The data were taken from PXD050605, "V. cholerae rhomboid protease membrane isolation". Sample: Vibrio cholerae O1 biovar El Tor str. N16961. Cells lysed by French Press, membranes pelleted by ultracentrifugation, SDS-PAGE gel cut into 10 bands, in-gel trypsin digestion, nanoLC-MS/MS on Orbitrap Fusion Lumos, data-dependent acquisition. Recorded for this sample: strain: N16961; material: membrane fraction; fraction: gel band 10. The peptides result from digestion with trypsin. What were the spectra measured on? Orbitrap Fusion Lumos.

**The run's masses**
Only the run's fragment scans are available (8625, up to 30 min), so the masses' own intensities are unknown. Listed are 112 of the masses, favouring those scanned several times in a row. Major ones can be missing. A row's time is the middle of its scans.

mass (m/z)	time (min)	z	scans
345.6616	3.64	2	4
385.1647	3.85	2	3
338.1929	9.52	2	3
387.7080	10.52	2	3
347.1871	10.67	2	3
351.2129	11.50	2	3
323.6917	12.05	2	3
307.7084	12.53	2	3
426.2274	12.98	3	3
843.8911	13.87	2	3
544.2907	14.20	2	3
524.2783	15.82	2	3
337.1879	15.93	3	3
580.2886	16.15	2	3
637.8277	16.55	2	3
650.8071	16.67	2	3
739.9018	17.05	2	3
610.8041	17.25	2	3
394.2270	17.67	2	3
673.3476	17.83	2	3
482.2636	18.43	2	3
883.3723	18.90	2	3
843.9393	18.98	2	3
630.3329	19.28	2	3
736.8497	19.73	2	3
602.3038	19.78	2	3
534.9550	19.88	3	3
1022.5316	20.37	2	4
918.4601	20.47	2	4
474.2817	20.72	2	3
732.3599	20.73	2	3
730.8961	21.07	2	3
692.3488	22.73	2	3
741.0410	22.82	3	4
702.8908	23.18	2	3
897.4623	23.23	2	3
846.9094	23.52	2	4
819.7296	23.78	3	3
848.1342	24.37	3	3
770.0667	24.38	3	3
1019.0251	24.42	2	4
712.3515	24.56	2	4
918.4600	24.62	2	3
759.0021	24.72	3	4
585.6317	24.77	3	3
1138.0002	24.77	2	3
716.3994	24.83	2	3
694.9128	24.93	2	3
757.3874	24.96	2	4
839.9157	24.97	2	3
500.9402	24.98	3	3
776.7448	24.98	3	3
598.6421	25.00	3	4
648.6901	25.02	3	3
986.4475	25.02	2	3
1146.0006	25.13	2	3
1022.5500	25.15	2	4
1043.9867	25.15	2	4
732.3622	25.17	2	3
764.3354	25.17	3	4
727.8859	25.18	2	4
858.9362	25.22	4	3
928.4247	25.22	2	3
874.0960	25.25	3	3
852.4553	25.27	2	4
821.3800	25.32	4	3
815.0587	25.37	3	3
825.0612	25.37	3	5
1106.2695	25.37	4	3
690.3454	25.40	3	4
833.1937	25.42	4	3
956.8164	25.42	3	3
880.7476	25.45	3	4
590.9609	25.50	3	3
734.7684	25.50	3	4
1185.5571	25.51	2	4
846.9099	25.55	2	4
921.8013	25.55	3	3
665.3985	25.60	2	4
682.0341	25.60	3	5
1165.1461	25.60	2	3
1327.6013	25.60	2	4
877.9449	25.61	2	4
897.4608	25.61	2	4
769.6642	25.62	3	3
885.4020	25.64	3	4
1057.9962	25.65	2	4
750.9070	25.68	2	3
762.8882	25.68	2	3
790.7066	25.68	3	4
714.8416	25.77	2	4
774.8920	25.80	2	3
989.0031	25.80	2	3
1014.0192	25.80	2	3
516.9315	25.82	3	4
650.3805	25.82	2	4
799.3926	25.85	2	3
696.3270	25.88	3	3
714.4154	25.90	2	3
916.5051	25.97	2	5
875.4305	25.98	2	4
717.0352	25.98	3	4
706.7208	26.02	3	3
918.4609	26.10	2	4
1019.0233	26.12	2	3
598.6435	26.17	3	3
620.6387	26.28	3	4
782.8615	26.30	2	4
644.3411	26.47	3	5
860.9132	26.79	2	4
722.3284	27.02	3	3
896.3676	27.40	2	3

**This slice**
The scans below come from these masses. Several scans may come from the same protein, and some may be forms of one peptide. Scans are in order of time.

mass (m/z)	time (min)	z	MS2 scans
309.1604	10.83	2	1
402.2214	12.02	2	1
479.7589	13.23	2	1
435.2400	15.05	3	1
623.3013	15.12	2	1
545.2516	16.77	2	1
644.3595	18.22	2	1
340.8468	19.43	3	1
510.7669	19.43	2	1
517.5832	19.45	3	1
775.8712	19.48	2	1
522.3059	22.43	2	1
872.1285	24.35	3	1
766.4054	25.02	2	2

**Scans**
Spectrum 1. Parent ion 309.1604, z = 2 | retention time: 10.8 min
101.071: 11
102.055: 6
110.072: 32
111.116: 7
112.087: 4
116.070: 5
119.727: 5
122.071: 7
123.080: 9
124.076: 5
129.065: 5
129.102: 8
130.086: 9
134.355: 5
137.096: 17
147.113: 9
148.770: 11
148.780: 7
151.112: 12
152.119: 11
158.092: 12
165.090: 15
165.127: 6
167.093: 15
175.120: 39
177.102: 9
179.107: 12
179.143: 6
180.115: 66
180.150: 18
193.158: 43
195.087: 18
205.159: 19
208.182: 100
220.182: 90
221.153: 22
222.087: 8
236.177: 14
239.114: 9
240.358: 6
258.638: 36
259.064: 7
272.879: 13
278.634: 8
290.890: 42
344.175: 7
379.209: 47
Assigned peaks: nothing assigned
Candidate peptides: none found

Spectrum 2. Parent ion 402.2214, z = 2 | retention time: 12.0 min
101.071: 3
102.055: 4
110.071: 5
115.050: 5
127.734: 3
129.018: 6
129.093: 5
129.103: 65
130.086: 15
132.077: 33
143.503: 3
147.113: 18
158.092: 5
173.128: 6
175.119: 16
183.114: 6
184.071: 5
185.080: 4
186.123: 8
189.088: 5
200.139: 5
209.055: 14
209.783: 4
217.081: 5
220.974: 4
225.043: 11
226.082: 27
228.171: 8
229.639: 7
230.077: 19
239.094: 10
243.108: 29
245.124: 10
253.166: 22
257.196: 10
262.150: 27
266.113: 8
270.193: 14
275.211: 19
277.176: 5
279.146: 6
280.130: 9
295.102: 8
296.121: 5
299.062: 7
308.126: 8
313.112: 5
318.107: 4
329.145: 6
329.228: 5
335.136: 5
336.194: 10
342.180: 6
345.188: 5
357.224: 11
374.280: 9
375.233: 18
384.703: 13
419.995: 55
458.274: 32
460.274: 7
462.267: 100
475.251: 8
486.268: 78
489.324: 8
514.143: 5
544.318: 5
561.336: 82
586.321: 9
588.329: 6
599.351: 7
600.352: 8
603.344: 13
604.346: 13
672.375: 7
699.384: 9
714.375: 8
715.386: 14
Assigned peaks: 101.071: imm Q; 158.092: y1-NH3; 175.119: y1; 226.082: b2-NH3; 243.108: b2; 245.124: y2-NH3; 262.150: y2; 336.194: y6-H2O++; 342.180: b3; 357.224: y3-H2O; 375.233: y3; 462.267: y4; 544.318: y5-NH3; 561.336: y5; 672.375: y6-NH3
Candidate peptides:
  NQVSISR	99%
Likely interfering peptide: LRSEIDNVKK [z=3] - 147.113: y1; 270.193: b2; 486.268: b4; 599.351: b5; 603.344: y5; 714.375: b6

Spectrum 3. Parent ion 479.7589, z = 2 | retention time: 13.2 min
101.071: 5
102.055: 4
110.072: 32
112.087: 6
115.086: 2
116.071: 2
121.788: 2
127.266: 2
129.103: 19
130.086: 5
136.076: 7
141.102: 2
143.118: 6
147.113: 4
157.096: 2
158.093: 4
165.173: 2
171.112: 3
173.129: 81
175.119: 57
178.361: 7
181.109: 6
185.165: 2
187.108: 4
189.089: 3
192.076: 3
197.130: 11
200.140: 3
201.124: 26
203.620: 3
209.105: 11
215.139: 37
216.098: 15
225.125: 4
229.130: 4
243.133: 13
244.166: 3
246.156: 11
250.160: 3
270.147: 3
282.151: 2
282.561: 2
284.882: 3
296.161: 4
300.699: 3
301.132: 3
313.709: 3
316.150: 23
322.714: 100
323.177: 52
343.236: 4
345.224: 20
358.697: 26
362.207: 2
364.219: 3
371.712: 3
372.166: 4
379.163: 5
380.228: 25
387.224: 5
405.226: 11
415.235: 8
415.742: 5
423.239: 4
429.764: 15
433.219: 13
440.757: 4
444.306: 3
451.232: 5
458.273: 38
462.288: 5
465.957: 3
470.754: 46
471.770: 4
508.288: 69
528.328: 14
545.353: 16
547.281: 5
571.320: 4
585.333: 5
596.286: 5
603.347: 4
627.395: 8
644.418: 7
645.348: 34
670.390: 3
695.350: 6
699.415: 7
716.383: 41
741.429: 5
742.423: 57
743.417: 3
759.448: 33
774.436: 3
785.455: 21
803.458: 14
Assigned peaks: 102.055: a1; 110.072: imm H; 112.087: imm R-NH3; 136.076: imm Y; 143.118: internal-VA-CO; 158.093: y1-NH3; 171.112: internal-VA; 175.119: y1; 181.109: internal-AH-CO; 209.105: internal-AH; 215.139: a2; 225.125: b2-H2O; 229.130: y2-NH3; 243.133: b2; 246.156: y2; 296.161: b3-H2O; 301.132: internal-HY; 323.177: y5++; 345.224: y3; 358.697: y6++; 372.166: internal-AHY; 415.235: y7++; 423.239: a4; 433.219: b4-H2O; 451.232: b4; 470.754: parent-H2O++; 508.288: y4; 596.286: b5-H2O; 645.348: y5; 695.350: b6-H2O; 716.383: y6
Candidate peptides:
  ELAHYVAR	99%
Likely interfering peptide: TVDVTIRR [z=2] - 201.124: b2; 316.150: b3; 444.306: y3; 545.353: y4; 644.418: y5; 759.448: y6; 785.455: b7

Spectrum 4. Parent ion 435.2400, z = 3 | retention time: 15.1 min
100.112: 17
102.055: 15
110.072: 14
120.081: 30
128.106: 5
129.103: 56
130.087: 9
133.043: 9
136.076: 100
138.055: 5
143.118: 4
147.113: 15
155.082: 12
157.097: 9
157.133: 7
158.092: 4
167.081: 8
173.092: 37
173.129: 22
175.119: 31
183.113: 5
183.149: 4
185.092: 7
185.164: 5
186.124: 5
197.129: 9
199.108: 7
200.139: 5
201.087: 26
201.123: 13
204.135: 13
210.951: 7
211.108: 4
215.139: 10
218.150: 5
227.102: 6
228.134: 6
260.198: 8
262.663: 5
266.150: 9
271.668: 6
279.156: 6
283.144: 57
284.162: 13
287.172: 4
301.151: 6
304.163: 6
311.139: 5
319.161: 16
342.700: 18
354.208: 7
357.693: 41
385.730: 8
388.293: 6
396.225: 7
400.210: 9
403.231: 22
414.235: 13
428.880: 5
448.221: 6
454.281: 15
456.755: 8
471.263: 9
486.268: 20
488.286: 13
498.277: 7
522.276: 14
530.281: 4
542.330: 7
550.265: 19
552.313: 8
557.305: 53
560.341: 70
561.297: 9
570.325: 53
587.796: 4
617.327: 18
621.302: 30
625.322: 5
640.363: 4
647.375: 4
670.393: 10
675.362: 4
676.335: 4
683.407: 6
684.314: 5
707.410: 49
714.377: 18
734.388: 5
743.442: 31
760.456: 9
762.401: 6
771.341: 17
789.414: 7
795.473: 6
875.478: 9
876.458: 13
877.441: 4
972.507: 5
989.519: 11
Assigned peaks: 102.055: imm E; 158.092: y1-NH3; 175.119: y1; 287.172: b3; 304.163: y2; 403.231: y3; 486.268: y4-CH4SO; 542.330: a6; 550.265: y4; 552.313: b6-H2O; 557.305: y5-CH4SO; 570.325: b6; 621.302: y5; 670.393: y6-CH4SO; 683.407: b7; 734.388: y6
Candidate peptides:
  TGKPSVIAM(ox)VER	90%

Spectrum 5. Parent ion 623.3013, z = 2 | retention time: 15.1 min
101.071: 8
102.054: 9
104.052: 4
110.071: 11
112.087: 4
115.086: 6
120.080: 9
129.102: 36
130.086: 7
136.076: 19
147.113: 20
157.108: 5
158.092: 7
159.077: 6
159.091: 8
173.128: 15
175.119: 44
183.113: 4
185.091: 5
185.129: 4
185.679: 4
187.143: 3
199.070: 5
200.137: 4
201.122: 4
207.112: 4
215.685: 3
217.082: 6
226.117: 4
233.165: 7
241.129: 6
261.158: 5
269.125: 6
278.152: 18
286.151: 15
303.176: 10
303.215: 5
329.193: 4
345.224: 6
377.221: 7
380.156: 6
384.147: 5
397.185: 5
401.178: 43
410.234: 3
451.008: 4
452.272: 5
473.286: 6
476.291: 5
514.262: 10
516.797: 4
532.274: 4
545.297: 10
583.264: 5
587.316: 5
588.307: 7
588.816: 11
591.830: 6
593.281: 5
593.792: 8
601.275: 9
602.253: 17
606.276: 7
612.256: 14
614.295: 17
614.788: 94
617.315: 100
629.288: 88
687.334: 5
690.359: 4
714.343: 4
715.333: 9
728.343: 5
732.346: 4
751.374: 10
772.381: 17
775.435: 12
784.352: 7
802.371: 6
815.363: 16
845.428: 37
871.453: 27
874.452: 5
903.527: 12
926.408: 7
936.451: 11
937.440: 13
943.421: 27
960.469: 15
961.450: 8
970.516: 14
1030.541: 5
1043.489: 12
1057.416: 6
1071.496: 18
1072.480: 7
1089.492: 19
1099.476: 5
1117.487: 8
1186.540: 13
Assigned peaks: 101.071: imm Q; 102.054: imm E; 112.087: imm R-NH3; 157.108: y1-H2O; 158.092: y1-NH3; 159.091: imm W; 175.119: y1; 269.125: b2-NH3; 286.151: b2; 303.176: y2; 384.147: b3-NH3; 401.178: b3; 514.262: b4; 612.256: b5-NH3; 614.295: parent-H2O++; 614.788: parent-NH3++; 617.315: y4; 629.288: b5; 714.343: y5-H2O; 732.346: y5; 815.363: b6; 845.428: y6; 926.408: b7-NH3; 943.421: b7; 960.469: y7; 1043.489: a8; 1071.496: b8; 1072.480: y8-NH3; 1089.492: y8
Candidate peptides:
  REDLDWQQR	99%

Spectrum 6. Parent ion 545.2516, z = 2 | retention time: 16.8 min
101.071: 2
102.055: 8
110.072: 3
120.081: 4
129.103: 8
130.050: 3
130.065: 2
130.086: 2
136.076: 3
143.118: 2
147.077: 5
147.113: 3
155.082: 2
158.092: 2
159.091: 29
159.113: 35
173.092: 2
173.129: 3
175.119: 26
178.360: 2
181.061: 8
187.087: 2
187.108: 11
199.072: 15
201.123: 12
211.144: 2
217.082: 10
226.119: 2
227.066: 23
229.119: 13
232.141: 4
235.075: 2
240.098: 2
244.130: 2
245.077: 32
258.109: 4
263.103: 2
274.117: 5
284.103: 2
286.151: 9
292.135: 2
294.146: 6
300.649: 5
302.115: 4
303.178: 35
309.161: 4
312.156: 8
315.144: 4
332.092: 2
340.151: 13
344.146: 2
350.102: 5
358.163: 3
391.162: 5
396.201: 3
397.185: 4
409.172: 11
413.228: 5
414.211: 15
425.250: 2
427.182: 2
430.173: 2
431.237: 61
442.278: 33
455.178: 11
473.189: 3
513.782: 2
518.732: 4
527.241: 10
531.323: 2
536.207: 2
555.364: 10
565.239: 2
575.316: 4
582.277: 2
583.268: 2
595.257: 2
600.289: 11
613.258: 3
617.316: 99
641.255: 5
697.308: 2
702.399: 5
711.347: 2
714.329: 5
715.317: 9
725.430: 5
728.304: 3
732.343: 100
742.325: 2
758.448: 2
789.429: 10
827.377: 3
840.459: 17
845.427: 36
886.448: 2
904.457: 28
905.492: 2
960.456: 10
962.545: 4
Compared with scan 5, the neutral mass is about 156.10 Da lighter. Recurring here: scan 5's y1, y2, y4, y5, y6 and y7. Shifted by that mass: that scan's b3 to 245.077 (b2 here), b4 to 358.163 (b3 here), b5 to 473.189 (b4 here).
Assigned peaks: 101.071: imm Q; 102.055: a1; 158.092: y1-NH3; 159.091: imm W; 175.119: y1; 201.123: internal-DL-CO; 217.082: a2; 227.066: b2-H2O; 229.119: internal-DL; 245.077: b2; 274.117: internal-DW-CO; 286.151: y2-NH3; 300.649: y4-NH3++; 302.115: internal-DW; 303.178: y2; 309.161: y4++; 315.144: internal-WQ; 340.151: b3-H2O; 344.146: internal-DLD; 358.163: b3; 413.228: y3-H2O; 414.211: y3-NH3; 430.173: internal-DWQ; 431.237: y3; 455.178: b4-H2O; 473.189: b4; 600.289: y4-NH3; 617.316: y4; 641.255: b5-H2O; 714.329: y5-H2O; 715.317: y5-NH3; 732.343: y5; 845.427: y6; 960.456: y7
Candidate peptides:
  EDLDWQQR	99%
Likely interfering peptide: SVDSM(ox)IPIGR [z=2] - 187.108: b2; 232.141: y2; 442.278: y4; 536.207: b5; 555.364: y5; 702.399: y6; 789.429: y7; 904.457: y8

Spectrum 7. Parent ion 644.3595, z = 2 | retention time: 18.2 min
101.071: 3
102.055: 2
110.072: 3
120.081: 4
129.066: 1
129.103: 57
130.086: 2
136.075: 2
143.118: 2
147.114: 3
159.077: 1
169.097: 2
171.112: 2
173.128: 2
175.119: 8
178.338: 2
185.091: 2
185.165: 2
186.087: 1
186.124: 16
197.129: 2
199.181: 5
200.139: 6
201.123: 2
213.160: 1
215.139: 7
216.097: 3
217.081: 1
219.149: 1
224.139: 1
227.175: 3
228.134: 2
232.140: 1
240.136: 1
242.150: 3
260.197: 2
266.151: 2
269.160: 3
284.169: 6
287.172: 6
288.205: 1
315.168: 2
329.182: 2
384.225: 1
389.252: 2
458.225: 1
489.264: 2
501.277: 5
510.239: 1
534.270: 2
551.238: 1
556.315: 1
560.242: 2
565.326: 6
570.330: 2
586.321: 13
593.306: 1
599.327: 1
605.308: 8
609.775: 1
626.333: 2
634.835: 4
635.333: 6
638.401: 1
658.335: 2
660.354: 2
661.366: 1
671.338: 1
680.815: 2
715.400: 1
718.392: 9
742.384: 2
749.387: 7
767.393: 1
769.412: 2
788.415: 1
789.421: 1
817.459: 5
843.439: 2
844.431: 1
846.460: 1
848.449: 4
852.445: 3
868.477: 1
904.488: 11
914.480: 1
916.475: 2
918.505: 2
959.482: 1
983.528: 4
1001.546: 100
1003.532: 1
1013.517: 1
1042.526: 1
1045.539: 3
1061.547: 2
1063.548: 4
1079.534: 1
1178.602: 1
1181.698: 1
Relative to scan 4, this peptide measures about 15.99 Da lighter. Recurring here: that scan's b3, b6 and y1. Moved by the same mass: that scan's y4 to 534.270, y5 to 605.308, y6 to 718.392.
Assigned peaks: 102.055: imm E; 159.077: b2; 175.119: y1; 269.160: b3-H2O; 287.172: b3; 384.225: b4; 501.277: y9++; 534.270: y4; 556.315: y10-H2O++; 565.326: y10++; 570.330: b6; 599.327: internal-PSVIAM; 605.308: y5; 718.392: y6; 817.459: y7; 904.488: y8; 983.528: y9-H2O; 1001.546: y9
Candidate peptides:
  TGKPSVIAMVER	99%
Likely interfering peptide: LLSQVYPPTSGK [z=2] - 147.114: y1; 227.175: b2; 489.264: y5; 586.321: y6; 749.387: y7; 848.449: y8; 1063.548: y10

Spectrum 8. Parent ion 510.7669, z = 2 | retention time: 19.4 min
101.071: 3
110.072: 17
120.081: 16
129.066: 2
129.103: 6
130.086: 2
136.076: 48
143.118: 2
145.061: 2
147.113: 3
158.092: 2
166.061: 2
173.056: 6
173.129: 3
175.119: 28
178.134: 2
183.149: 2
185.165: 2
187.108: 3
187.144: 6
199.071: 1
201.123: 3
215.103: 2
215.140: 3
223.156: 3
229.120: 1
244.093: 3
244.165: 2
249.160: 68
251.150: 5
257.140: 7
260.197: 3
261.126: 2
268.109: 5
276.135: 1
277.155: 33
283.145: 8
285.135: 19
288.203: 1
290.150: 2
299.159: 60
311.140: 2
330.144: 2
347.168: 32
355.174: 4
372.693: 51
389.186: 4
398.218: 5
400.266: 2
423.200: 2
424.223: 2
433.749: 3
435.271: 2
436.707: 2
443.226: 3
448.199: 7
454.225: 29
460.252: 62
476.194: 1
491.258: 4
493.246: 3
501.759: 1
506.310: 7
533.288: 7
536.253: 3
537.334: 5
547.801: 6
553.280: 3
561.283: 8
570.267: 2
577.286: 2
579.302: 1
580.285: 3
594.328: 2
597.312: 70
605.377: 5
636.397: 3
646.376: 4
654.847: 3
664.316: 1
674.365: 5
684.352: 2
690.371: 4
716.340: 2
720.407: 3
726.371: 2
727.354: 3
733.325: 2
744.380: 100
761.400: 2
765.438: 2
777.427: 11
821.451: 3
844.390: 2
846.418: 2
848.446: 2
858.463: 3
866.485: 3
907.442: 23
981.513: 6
Assigned peaks: 110.072: imm H; 120.081: imm F; 136.076: imm Y; 145.061: internal-GD-CO; 158.092: y1-NH3; 173.056: internal-GD; 175.119: y1; 223.156: internal-HL-CO; 249.160: a2; 251.150: internal-HL; 257.140: internal-FH-CO; 277.155: b2; 283.145: internal-YF-CO; 285.135: internal-FH; 299.159: y5++; 311.140: internal-YF; 330.144: y3-NH3; 347.168: y3; 372.693: y6++; 398.218: internal-FHL; 423.200: internal-HLGD; 424.223: b3; 443.226: y4-NH3; 448.199: internal-YFH; 454.225: y7++; 460.252: y4; 501.759: parent-H2O++; 533.288: a4; 561.283: b4; 579.302: y5-H2O; 580.285: y5-NH3; 597.312: y5; 646.376: a5; 674.365: b5; 726.371: y6-H2O; 727.354: y6-NH3; 744.380: y6; 846.418: b7; 907.442: y7
Candidate peptides:
  LYFHLGDR	99%

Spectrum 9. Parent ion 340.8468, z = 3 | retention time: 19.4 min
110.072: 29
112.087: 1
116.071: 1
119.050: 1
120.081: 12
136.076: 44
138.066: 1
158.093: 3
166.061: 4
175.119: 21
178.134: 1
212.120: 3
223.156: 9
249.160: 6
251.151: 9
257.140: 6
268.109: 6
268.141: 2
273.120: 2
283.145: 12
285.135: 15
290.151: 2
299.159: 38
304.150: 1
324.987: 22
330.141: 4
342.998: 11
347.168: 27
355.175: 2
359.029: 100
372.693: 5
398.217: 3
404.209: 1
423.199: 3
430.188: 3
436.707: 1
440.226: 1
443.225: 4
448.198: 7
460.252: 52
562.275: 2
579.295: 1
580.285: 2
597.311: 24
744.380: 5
The same neutral mass as scan 8, in a different charge state and at about the same time. The peaks in common include that scan's y1, y3, y4, y5, y5++, y6 and y6++.
Assigned peaks: 110.072: imm H; 112.087: imm R-NH3; 120.081: imm F; 136.076: imm Y; 158.093: y1-NH3; 175.119: y1; 223.156: internal-HL-CO; 249.160: a2; 251.151: internal-HL; 257.140: internal-FH-CO; 273.120: y2-NH3; 285.135: internal-FH; 299.159: y5++; 330.141: y3-NH3; 347.168: y3; 372.693: y6++; 398.217: internal-FHL; 423.199: internal-HLGD; 443.225: y4-NH3; 448.198: internal-YFH; 460.252: y4; 579.295: y5-H2O; 580.285: y5-NH3; 597.311: y5; 744.380: y6
Candidate peptides:
  LYFHLGDR	99%

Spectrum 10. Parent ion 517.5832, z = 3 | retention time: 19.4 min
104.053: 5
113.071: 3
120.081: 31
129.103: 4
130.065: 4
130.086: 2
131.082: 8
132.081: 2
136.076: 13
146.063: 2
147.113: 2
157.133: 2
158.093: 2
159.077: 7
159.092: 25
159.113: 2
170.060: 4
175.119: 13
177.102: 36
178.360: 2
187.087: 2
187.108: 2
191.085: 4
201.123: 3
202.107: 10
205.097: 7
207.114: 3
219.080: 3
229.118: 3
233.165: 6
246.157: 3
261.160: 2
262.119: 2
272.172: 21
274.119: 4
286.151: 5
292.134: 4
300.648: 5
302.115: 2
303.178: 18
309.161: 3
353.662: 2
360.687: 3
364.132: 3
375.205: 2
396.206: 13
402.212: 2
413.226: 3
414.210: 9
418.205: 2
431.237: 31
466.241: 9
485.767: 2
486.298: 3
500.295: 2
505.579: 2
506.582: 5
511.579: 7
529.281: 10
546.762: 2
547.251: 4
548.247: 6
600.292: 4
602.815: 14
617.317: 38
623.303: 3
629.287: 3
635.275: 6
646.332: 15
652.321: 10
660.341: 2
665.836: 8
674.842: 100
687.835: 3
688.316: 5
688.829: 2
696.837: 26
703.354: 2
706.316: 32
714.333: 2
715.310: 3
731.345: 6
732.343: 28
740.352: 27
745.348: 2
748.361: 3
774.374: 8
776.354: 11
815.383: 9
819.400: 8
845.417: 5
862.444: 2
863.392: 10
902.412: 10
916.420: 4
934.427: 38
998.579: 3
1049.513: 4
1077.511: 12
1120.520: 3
Compared with scan 5, the neutral mass is about 305.14 Da heavier. The peaks in common include that scan's y1, y2, y4 and y5. Moved by the same mass: that scan's b3 to 706.316 (b6 here), b4 to 819.400 (b7 here), b5 to 934.427 (b8 here).
Assigned peaks: 120.081: imm F; 131.082: a2; 158.093: y1-NH3; 159.077: b2; 159.092: imm W; 175.119: y1; 201.123: internal-DL-CO; 229.118: internal-DL; 274.119: internal-DW-CO; 286.151: y2-NH3; 300.648: y4-NH3++; 302.115: internal-DW; 303.178: y2; 309.161: y4++; 353.662: b6++; 413.226: y3-H2O; 414.210: y3-NH3; 431.237: y3; 511.579: parent-H2O+++; 548.247: internal-FRED; 600.292: y4-NH3; 617.317: y4; 623.303: y9++; 687.835: y10-H2O++; 696.837: y10++; 706.316: b6; 714.333: y5-H2O; 715.310: y5-NH3; 731.345: y11-H2O++; 732.343: y5; 740.352: y11++; 819.400: b7; 916.420: b8-H2O; 934.427: b8
Candidate peptides:
  ASFREDLDWQQR	99%

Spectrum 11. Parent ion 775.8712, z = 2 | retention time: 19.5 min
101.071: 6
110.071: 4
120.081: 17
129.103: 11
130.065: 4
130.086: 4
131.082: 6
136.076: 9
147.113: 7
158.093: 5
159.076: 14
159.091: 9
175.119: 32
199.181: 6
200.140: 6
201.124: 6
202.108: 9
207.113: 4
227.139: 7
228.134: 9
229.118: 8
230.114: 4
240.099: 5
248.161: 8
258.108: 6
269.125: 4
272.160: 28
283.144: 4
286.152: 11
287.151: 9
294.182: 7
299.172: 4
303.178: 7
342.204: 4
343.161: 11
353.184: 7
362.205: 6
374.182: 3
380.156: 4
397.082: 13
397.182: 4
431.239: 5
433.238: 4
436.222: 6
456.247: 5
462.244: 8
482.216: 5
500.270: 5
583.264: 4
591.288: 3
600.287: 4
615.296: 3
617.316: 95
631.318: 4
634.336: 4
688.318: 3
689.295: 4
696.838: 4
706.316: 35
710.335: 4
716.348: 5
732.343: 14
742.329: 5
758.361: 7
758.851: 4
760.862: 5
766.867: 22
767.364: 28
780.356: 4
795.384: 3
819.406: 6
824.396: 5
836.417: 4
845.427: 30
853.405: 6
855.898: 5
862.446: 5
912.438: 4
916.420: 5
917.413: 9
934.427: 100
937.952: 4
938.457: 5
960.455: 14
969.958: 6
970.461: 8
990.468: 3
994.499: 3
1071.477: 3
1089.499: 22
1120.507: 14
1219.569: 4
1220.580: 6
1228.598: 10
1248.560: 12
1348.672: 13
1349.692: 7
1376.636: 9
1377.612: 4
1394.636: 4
The same neutral mass as scan 10, at another charge and at about the same time. The peaks in common include scan 10's b7, b8, y1, y2, y3, y4, y5 and y10++.
Assigned peaks: 101.071: imm Q; 120.081: imm F; 131.082: a2; 158.093: y1-NH3; 159.076: b2; 159.091: imm W; 175.119: y1; 201.124: internal-DL-CO; 229.118: internal-DL; 286.152: y2-NH3; 303.178: y2; 431.239: y3; 462.244: b4; 591.288: b5; 600.287: y4-NH3; 617.316: y4; 689.295: b6-NH3; 696.838: y10++; 706.316: b6; 732.343: y5; 766.867: parent-H2O++; 767.364: parent-NH3++; 819.406: b7; 845.427: y6; 916.420: b8-H2O; 934.427: b8; 960.455: y7; 1071.477: y8-H2O; 1089.499: y8; 1120.507: b9; 1248.560: b10; 1376.636: b11
Candidate peptides:
  ASFREDLDWQQR	99%

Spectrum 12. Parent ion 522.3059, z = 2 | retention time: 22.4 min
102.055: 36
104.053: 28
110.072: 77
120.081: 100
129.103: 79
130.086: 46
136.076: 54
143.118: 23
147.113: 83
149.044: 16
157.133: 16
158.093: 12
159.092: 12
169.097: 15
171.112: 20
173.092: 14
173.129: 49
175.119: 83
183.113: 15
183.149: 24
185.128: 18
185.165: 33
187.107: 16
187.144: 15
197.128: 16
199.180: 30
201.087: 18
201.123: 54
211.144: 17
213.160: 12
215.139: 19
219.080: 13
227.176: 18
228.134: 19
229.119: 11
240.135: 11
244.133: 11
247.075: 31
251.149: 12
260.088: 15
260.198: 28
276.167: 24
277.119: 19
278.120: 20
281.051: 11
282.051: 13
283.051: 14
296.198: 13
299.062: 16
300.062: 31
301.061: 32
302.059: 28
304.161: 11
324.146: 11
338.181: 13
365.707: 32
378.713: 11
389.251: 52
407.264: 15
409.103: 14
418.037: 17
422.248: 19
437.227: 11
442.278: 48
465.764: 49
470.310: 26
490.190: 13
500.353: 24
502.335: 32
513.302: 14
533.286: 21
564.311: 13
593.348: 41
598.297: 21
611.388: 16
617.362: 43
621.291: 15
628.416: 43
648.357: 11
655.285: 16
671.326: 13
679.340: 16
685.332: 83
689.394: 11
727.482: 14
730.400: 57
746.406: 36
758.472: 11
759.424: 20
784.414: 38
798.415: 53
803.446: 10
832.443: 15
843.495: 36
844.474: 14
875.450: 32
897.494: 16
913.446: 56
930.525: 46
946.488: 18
Assigned peaks: 110.072: imm H; 120.081: imm F; 129.103: y1-H2O; 130.086: y1-NH3; 147.113: y1; 159.092: imm W; 173.129: a2; 183.113: b2-H2O; 201.123: b2; 260.198: y2; 296.198: b3-H2O; 338.181: internal-SLH; 365.707: y5++; 407.264: y3; 422.248: y6++; 437.227: internal-LHW; 465.764: y7++; 513.302: parent-H2O++; 593.348: y4; 730.400: y5; 784.414: b6; 843.495: y6; 897.494: b7; 930.525: y7
Candidate peptides:
  LSLHWFLK	99%

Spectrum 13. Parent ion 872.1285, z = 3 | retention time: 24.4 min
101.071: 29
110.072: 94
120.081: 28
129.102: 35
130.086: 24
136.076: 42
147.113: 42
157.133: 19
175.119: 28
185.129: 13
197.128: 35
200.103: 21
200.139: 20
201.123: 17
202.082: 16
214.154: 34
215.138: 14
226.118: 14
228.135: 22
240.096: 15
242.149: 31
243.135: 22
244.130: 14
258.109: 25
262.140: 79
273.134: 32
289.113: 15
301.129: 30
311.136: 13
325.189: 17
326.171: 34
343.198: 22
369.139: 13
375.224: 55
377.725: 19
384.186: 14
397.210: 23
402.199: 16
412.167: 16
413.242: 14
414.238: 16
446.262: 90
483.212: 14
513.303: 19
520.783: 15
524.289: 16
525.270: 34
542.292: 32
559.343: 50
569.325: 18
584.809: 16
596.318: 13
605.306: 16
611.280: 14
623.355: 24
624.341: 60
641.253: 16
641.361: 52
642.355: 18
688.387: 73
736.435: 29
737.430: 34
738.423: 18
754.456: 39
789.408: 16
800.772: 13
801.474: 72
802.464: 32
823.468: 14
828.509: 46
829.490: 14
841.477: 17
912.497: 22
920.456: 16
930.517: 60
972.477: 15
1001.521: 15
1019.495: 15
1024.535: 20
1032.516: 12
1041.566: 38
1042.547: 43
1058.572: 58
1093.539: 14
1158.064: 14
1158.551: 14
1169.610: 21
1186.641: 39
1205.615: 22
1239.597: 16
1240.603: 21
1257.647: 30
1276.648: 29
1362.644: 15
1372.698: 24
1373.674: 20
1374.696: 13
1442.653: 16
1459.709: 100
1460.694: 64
Assigned peaks: 101.071: a1; 129.102: y1-H2O; 130.086: y1-NH3; 147.113: y1; 157.133: internal-LA-CO; 185.129: internal-LA; 197.128: internal-LT-H2O; 200.103: internal-AQ; 200.139: internal-QV-CO; 201.123: internal-LS; 202.082: internal-SN; 214.154: a2; 215.138: internal-LT; 228.135: internal-QV; 240.096: internal-QE-H2O; 242.149: b2; 243.135: internal-EI; 244.130: y2-H2O; 258.109: internal-QE; 262.140: y2; 289.113: internal-SSN; 325.189: b3-H2O; 326.171: b3-NH3; 343.198: b3; 375.224: y3; 397.210: b4-NH3; 402.199: internal-LSSN; 413.242: internal-LALD; 414.238: b4; 446.262: y4; 520.783: y9-H2O++; 524.289: b5-H2O; 525.270: b5-NH3; 542.292: b5; 559.343: y5; 584.809: y10-H2O++; 623.355: b6-H2O; 624.341: b6-NH3; 641.361: b6; 688.387: y6; 736.435: b7-H2O; 737.430: b7-NH3; 754.456: b7; 801.474: y7; 823.468: b8-H2O; 841.477: b8; 912.497: y8-H2O; 930.517: y8; 1024.535: b10-H2O; 1042.547: b10; 1058.572: y9; 1169.610: y10-NH3; 1186.641: y10; 1257.647: y11; 1372.698: y12; 1459.709: y13
Candidate peptides:
  QLTAQVLSSNLSDAQQEIELALDK	90%

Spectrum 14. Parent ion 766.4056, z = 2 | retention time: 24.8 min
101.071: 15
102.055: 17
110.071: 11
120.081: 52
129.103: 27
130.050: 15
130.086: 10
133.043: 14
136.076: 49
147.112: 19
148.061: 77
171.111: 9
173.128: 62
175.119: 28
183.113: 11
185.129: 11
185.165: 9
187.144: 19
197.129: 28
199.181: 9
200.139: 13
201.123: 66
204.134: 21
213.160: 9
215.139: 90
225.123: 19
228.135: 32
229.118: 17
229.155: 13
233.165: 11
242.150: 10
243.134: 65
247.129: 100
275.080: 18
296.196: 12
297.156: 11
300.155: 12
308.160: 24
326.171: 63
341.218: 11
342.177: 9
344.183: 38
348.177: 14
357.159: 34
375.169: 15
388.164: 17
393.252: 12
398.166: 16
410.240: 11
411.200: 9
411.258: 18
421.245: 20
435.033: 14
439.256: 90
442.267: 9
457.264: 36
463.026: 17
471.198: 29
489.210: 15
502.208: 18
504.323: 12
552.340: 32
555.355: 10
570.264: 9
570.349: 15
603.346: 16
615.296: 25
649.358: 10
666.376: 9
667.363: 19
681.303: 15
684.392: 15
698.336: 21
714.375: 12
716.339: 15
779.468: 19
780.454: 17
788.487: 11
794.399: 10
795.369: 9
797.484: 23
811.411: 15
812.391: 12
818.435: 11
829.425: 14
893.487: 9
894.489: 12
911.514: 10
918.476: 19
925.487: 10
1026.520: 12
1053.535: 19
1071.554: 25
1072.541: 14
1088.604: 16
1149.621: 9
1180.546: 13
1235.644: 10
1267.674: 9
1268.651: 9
Assigned peaks: 102.055: a1; 130.050: y1-H2O; 133.043: imm C(cam); 148.061: y1; 173.128: internal-TV-CO; 183.113: internal-TV-H2O; 200.139: internal-LN-CO; 201.123: internal-TV; 215.139: a2; 225.123: b2-H2O; 228.135: internal-LN; 229.118: y2-H2O; 243.134: b2; 247.129: y2; 275.080: internal-NC(cam); 326.171: b3-H2O; 341.218: internal-LLN; 342.177: internal-NLN; 344.183: b3; 348.177: y3; 357.159: internal-C(cam)LT-H2O; 375.169: internal-C(cam)LT; 388.164: internal-LNC(cam); 439.256: b4-H2O; 442.267: internal-TLLN; 457.264: b4; 489.210: internal-NC(cam)LT; 502.208: internal-NLNC(cam); 552.340: b5-H2O; 570.349: b5; 666.376: b6-H2O; 667.363: b6-NH3; 684.392: b6; 779.468: b7-H2O; 780.454: b7-NH3; 797.484: b7; 894.489: b8-NH3; 911.514: b8; 1053.535: b9-H2O; 1071.554: b9; 1267.674: b11-H2O; 1268.651: b11-NH3
Candidate peptides:
  ELTLLNLNC(cam)LTVE	99%

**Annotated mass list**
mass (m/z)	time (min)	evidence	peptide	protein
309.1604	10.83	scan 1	unlabelled	-
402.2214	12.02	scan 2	NQVSISR	Uncharacterized protein (Q9KRZ1)
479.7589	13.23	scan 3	ELAHYVAR	Uncharacterized protein (Q9KRZ1)
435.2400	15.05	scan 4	TGKPSVIAM(ox)VER	Uncharacterized protein (Q9KRZ1)
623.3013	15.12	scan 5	REDLDWQQR	Uncharacterized protein (Q9KRZ1)
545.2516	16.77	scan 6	EDLDWQQR	Uncharacterized protein (Q9KRZ1)
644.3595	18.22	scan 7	TGKPSVIAMVER	Uncharacterized protein (Q9KRZ1)
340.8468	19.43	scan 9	LYFHLGDR	Uncharacterized protein (Q9KRZ1)
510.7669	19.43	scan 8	LYFHLGDR	Uncharacterized protein (Q9KRZ1)
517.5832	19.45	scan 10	ASFREDLDWQQR	Uncharacterized protein (Q9KRZ1)
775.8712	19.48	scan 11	ASFREDLDWQQR	Uncharacterized protein (Q9KRZ1)
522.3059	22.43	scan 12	LSLHWFLK	Uncharacterized protein (Q9KRZ1)
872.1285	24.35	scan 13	QLTAQVLSSNLSDAQQEIELALDK	Uncharacterized protein (Q9KRZ1)
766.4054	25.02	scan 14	ELTLLNLNC(cam)LTVE	Uncharacterized protein (Q9KRZ1)

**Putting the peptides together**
- Scans 2, 3, 4, 5, 6, 7, 8, 9, 10, 11, 12, 13 and 14: 10 peptides of Uncharacterized protein (VC_1492, Q9KRZ1). These scans cover residues 1414-1425, 1464-1471, 1498-1513, 1530-1565, 1570-1576 and 1601-1613 of its 1613 residues.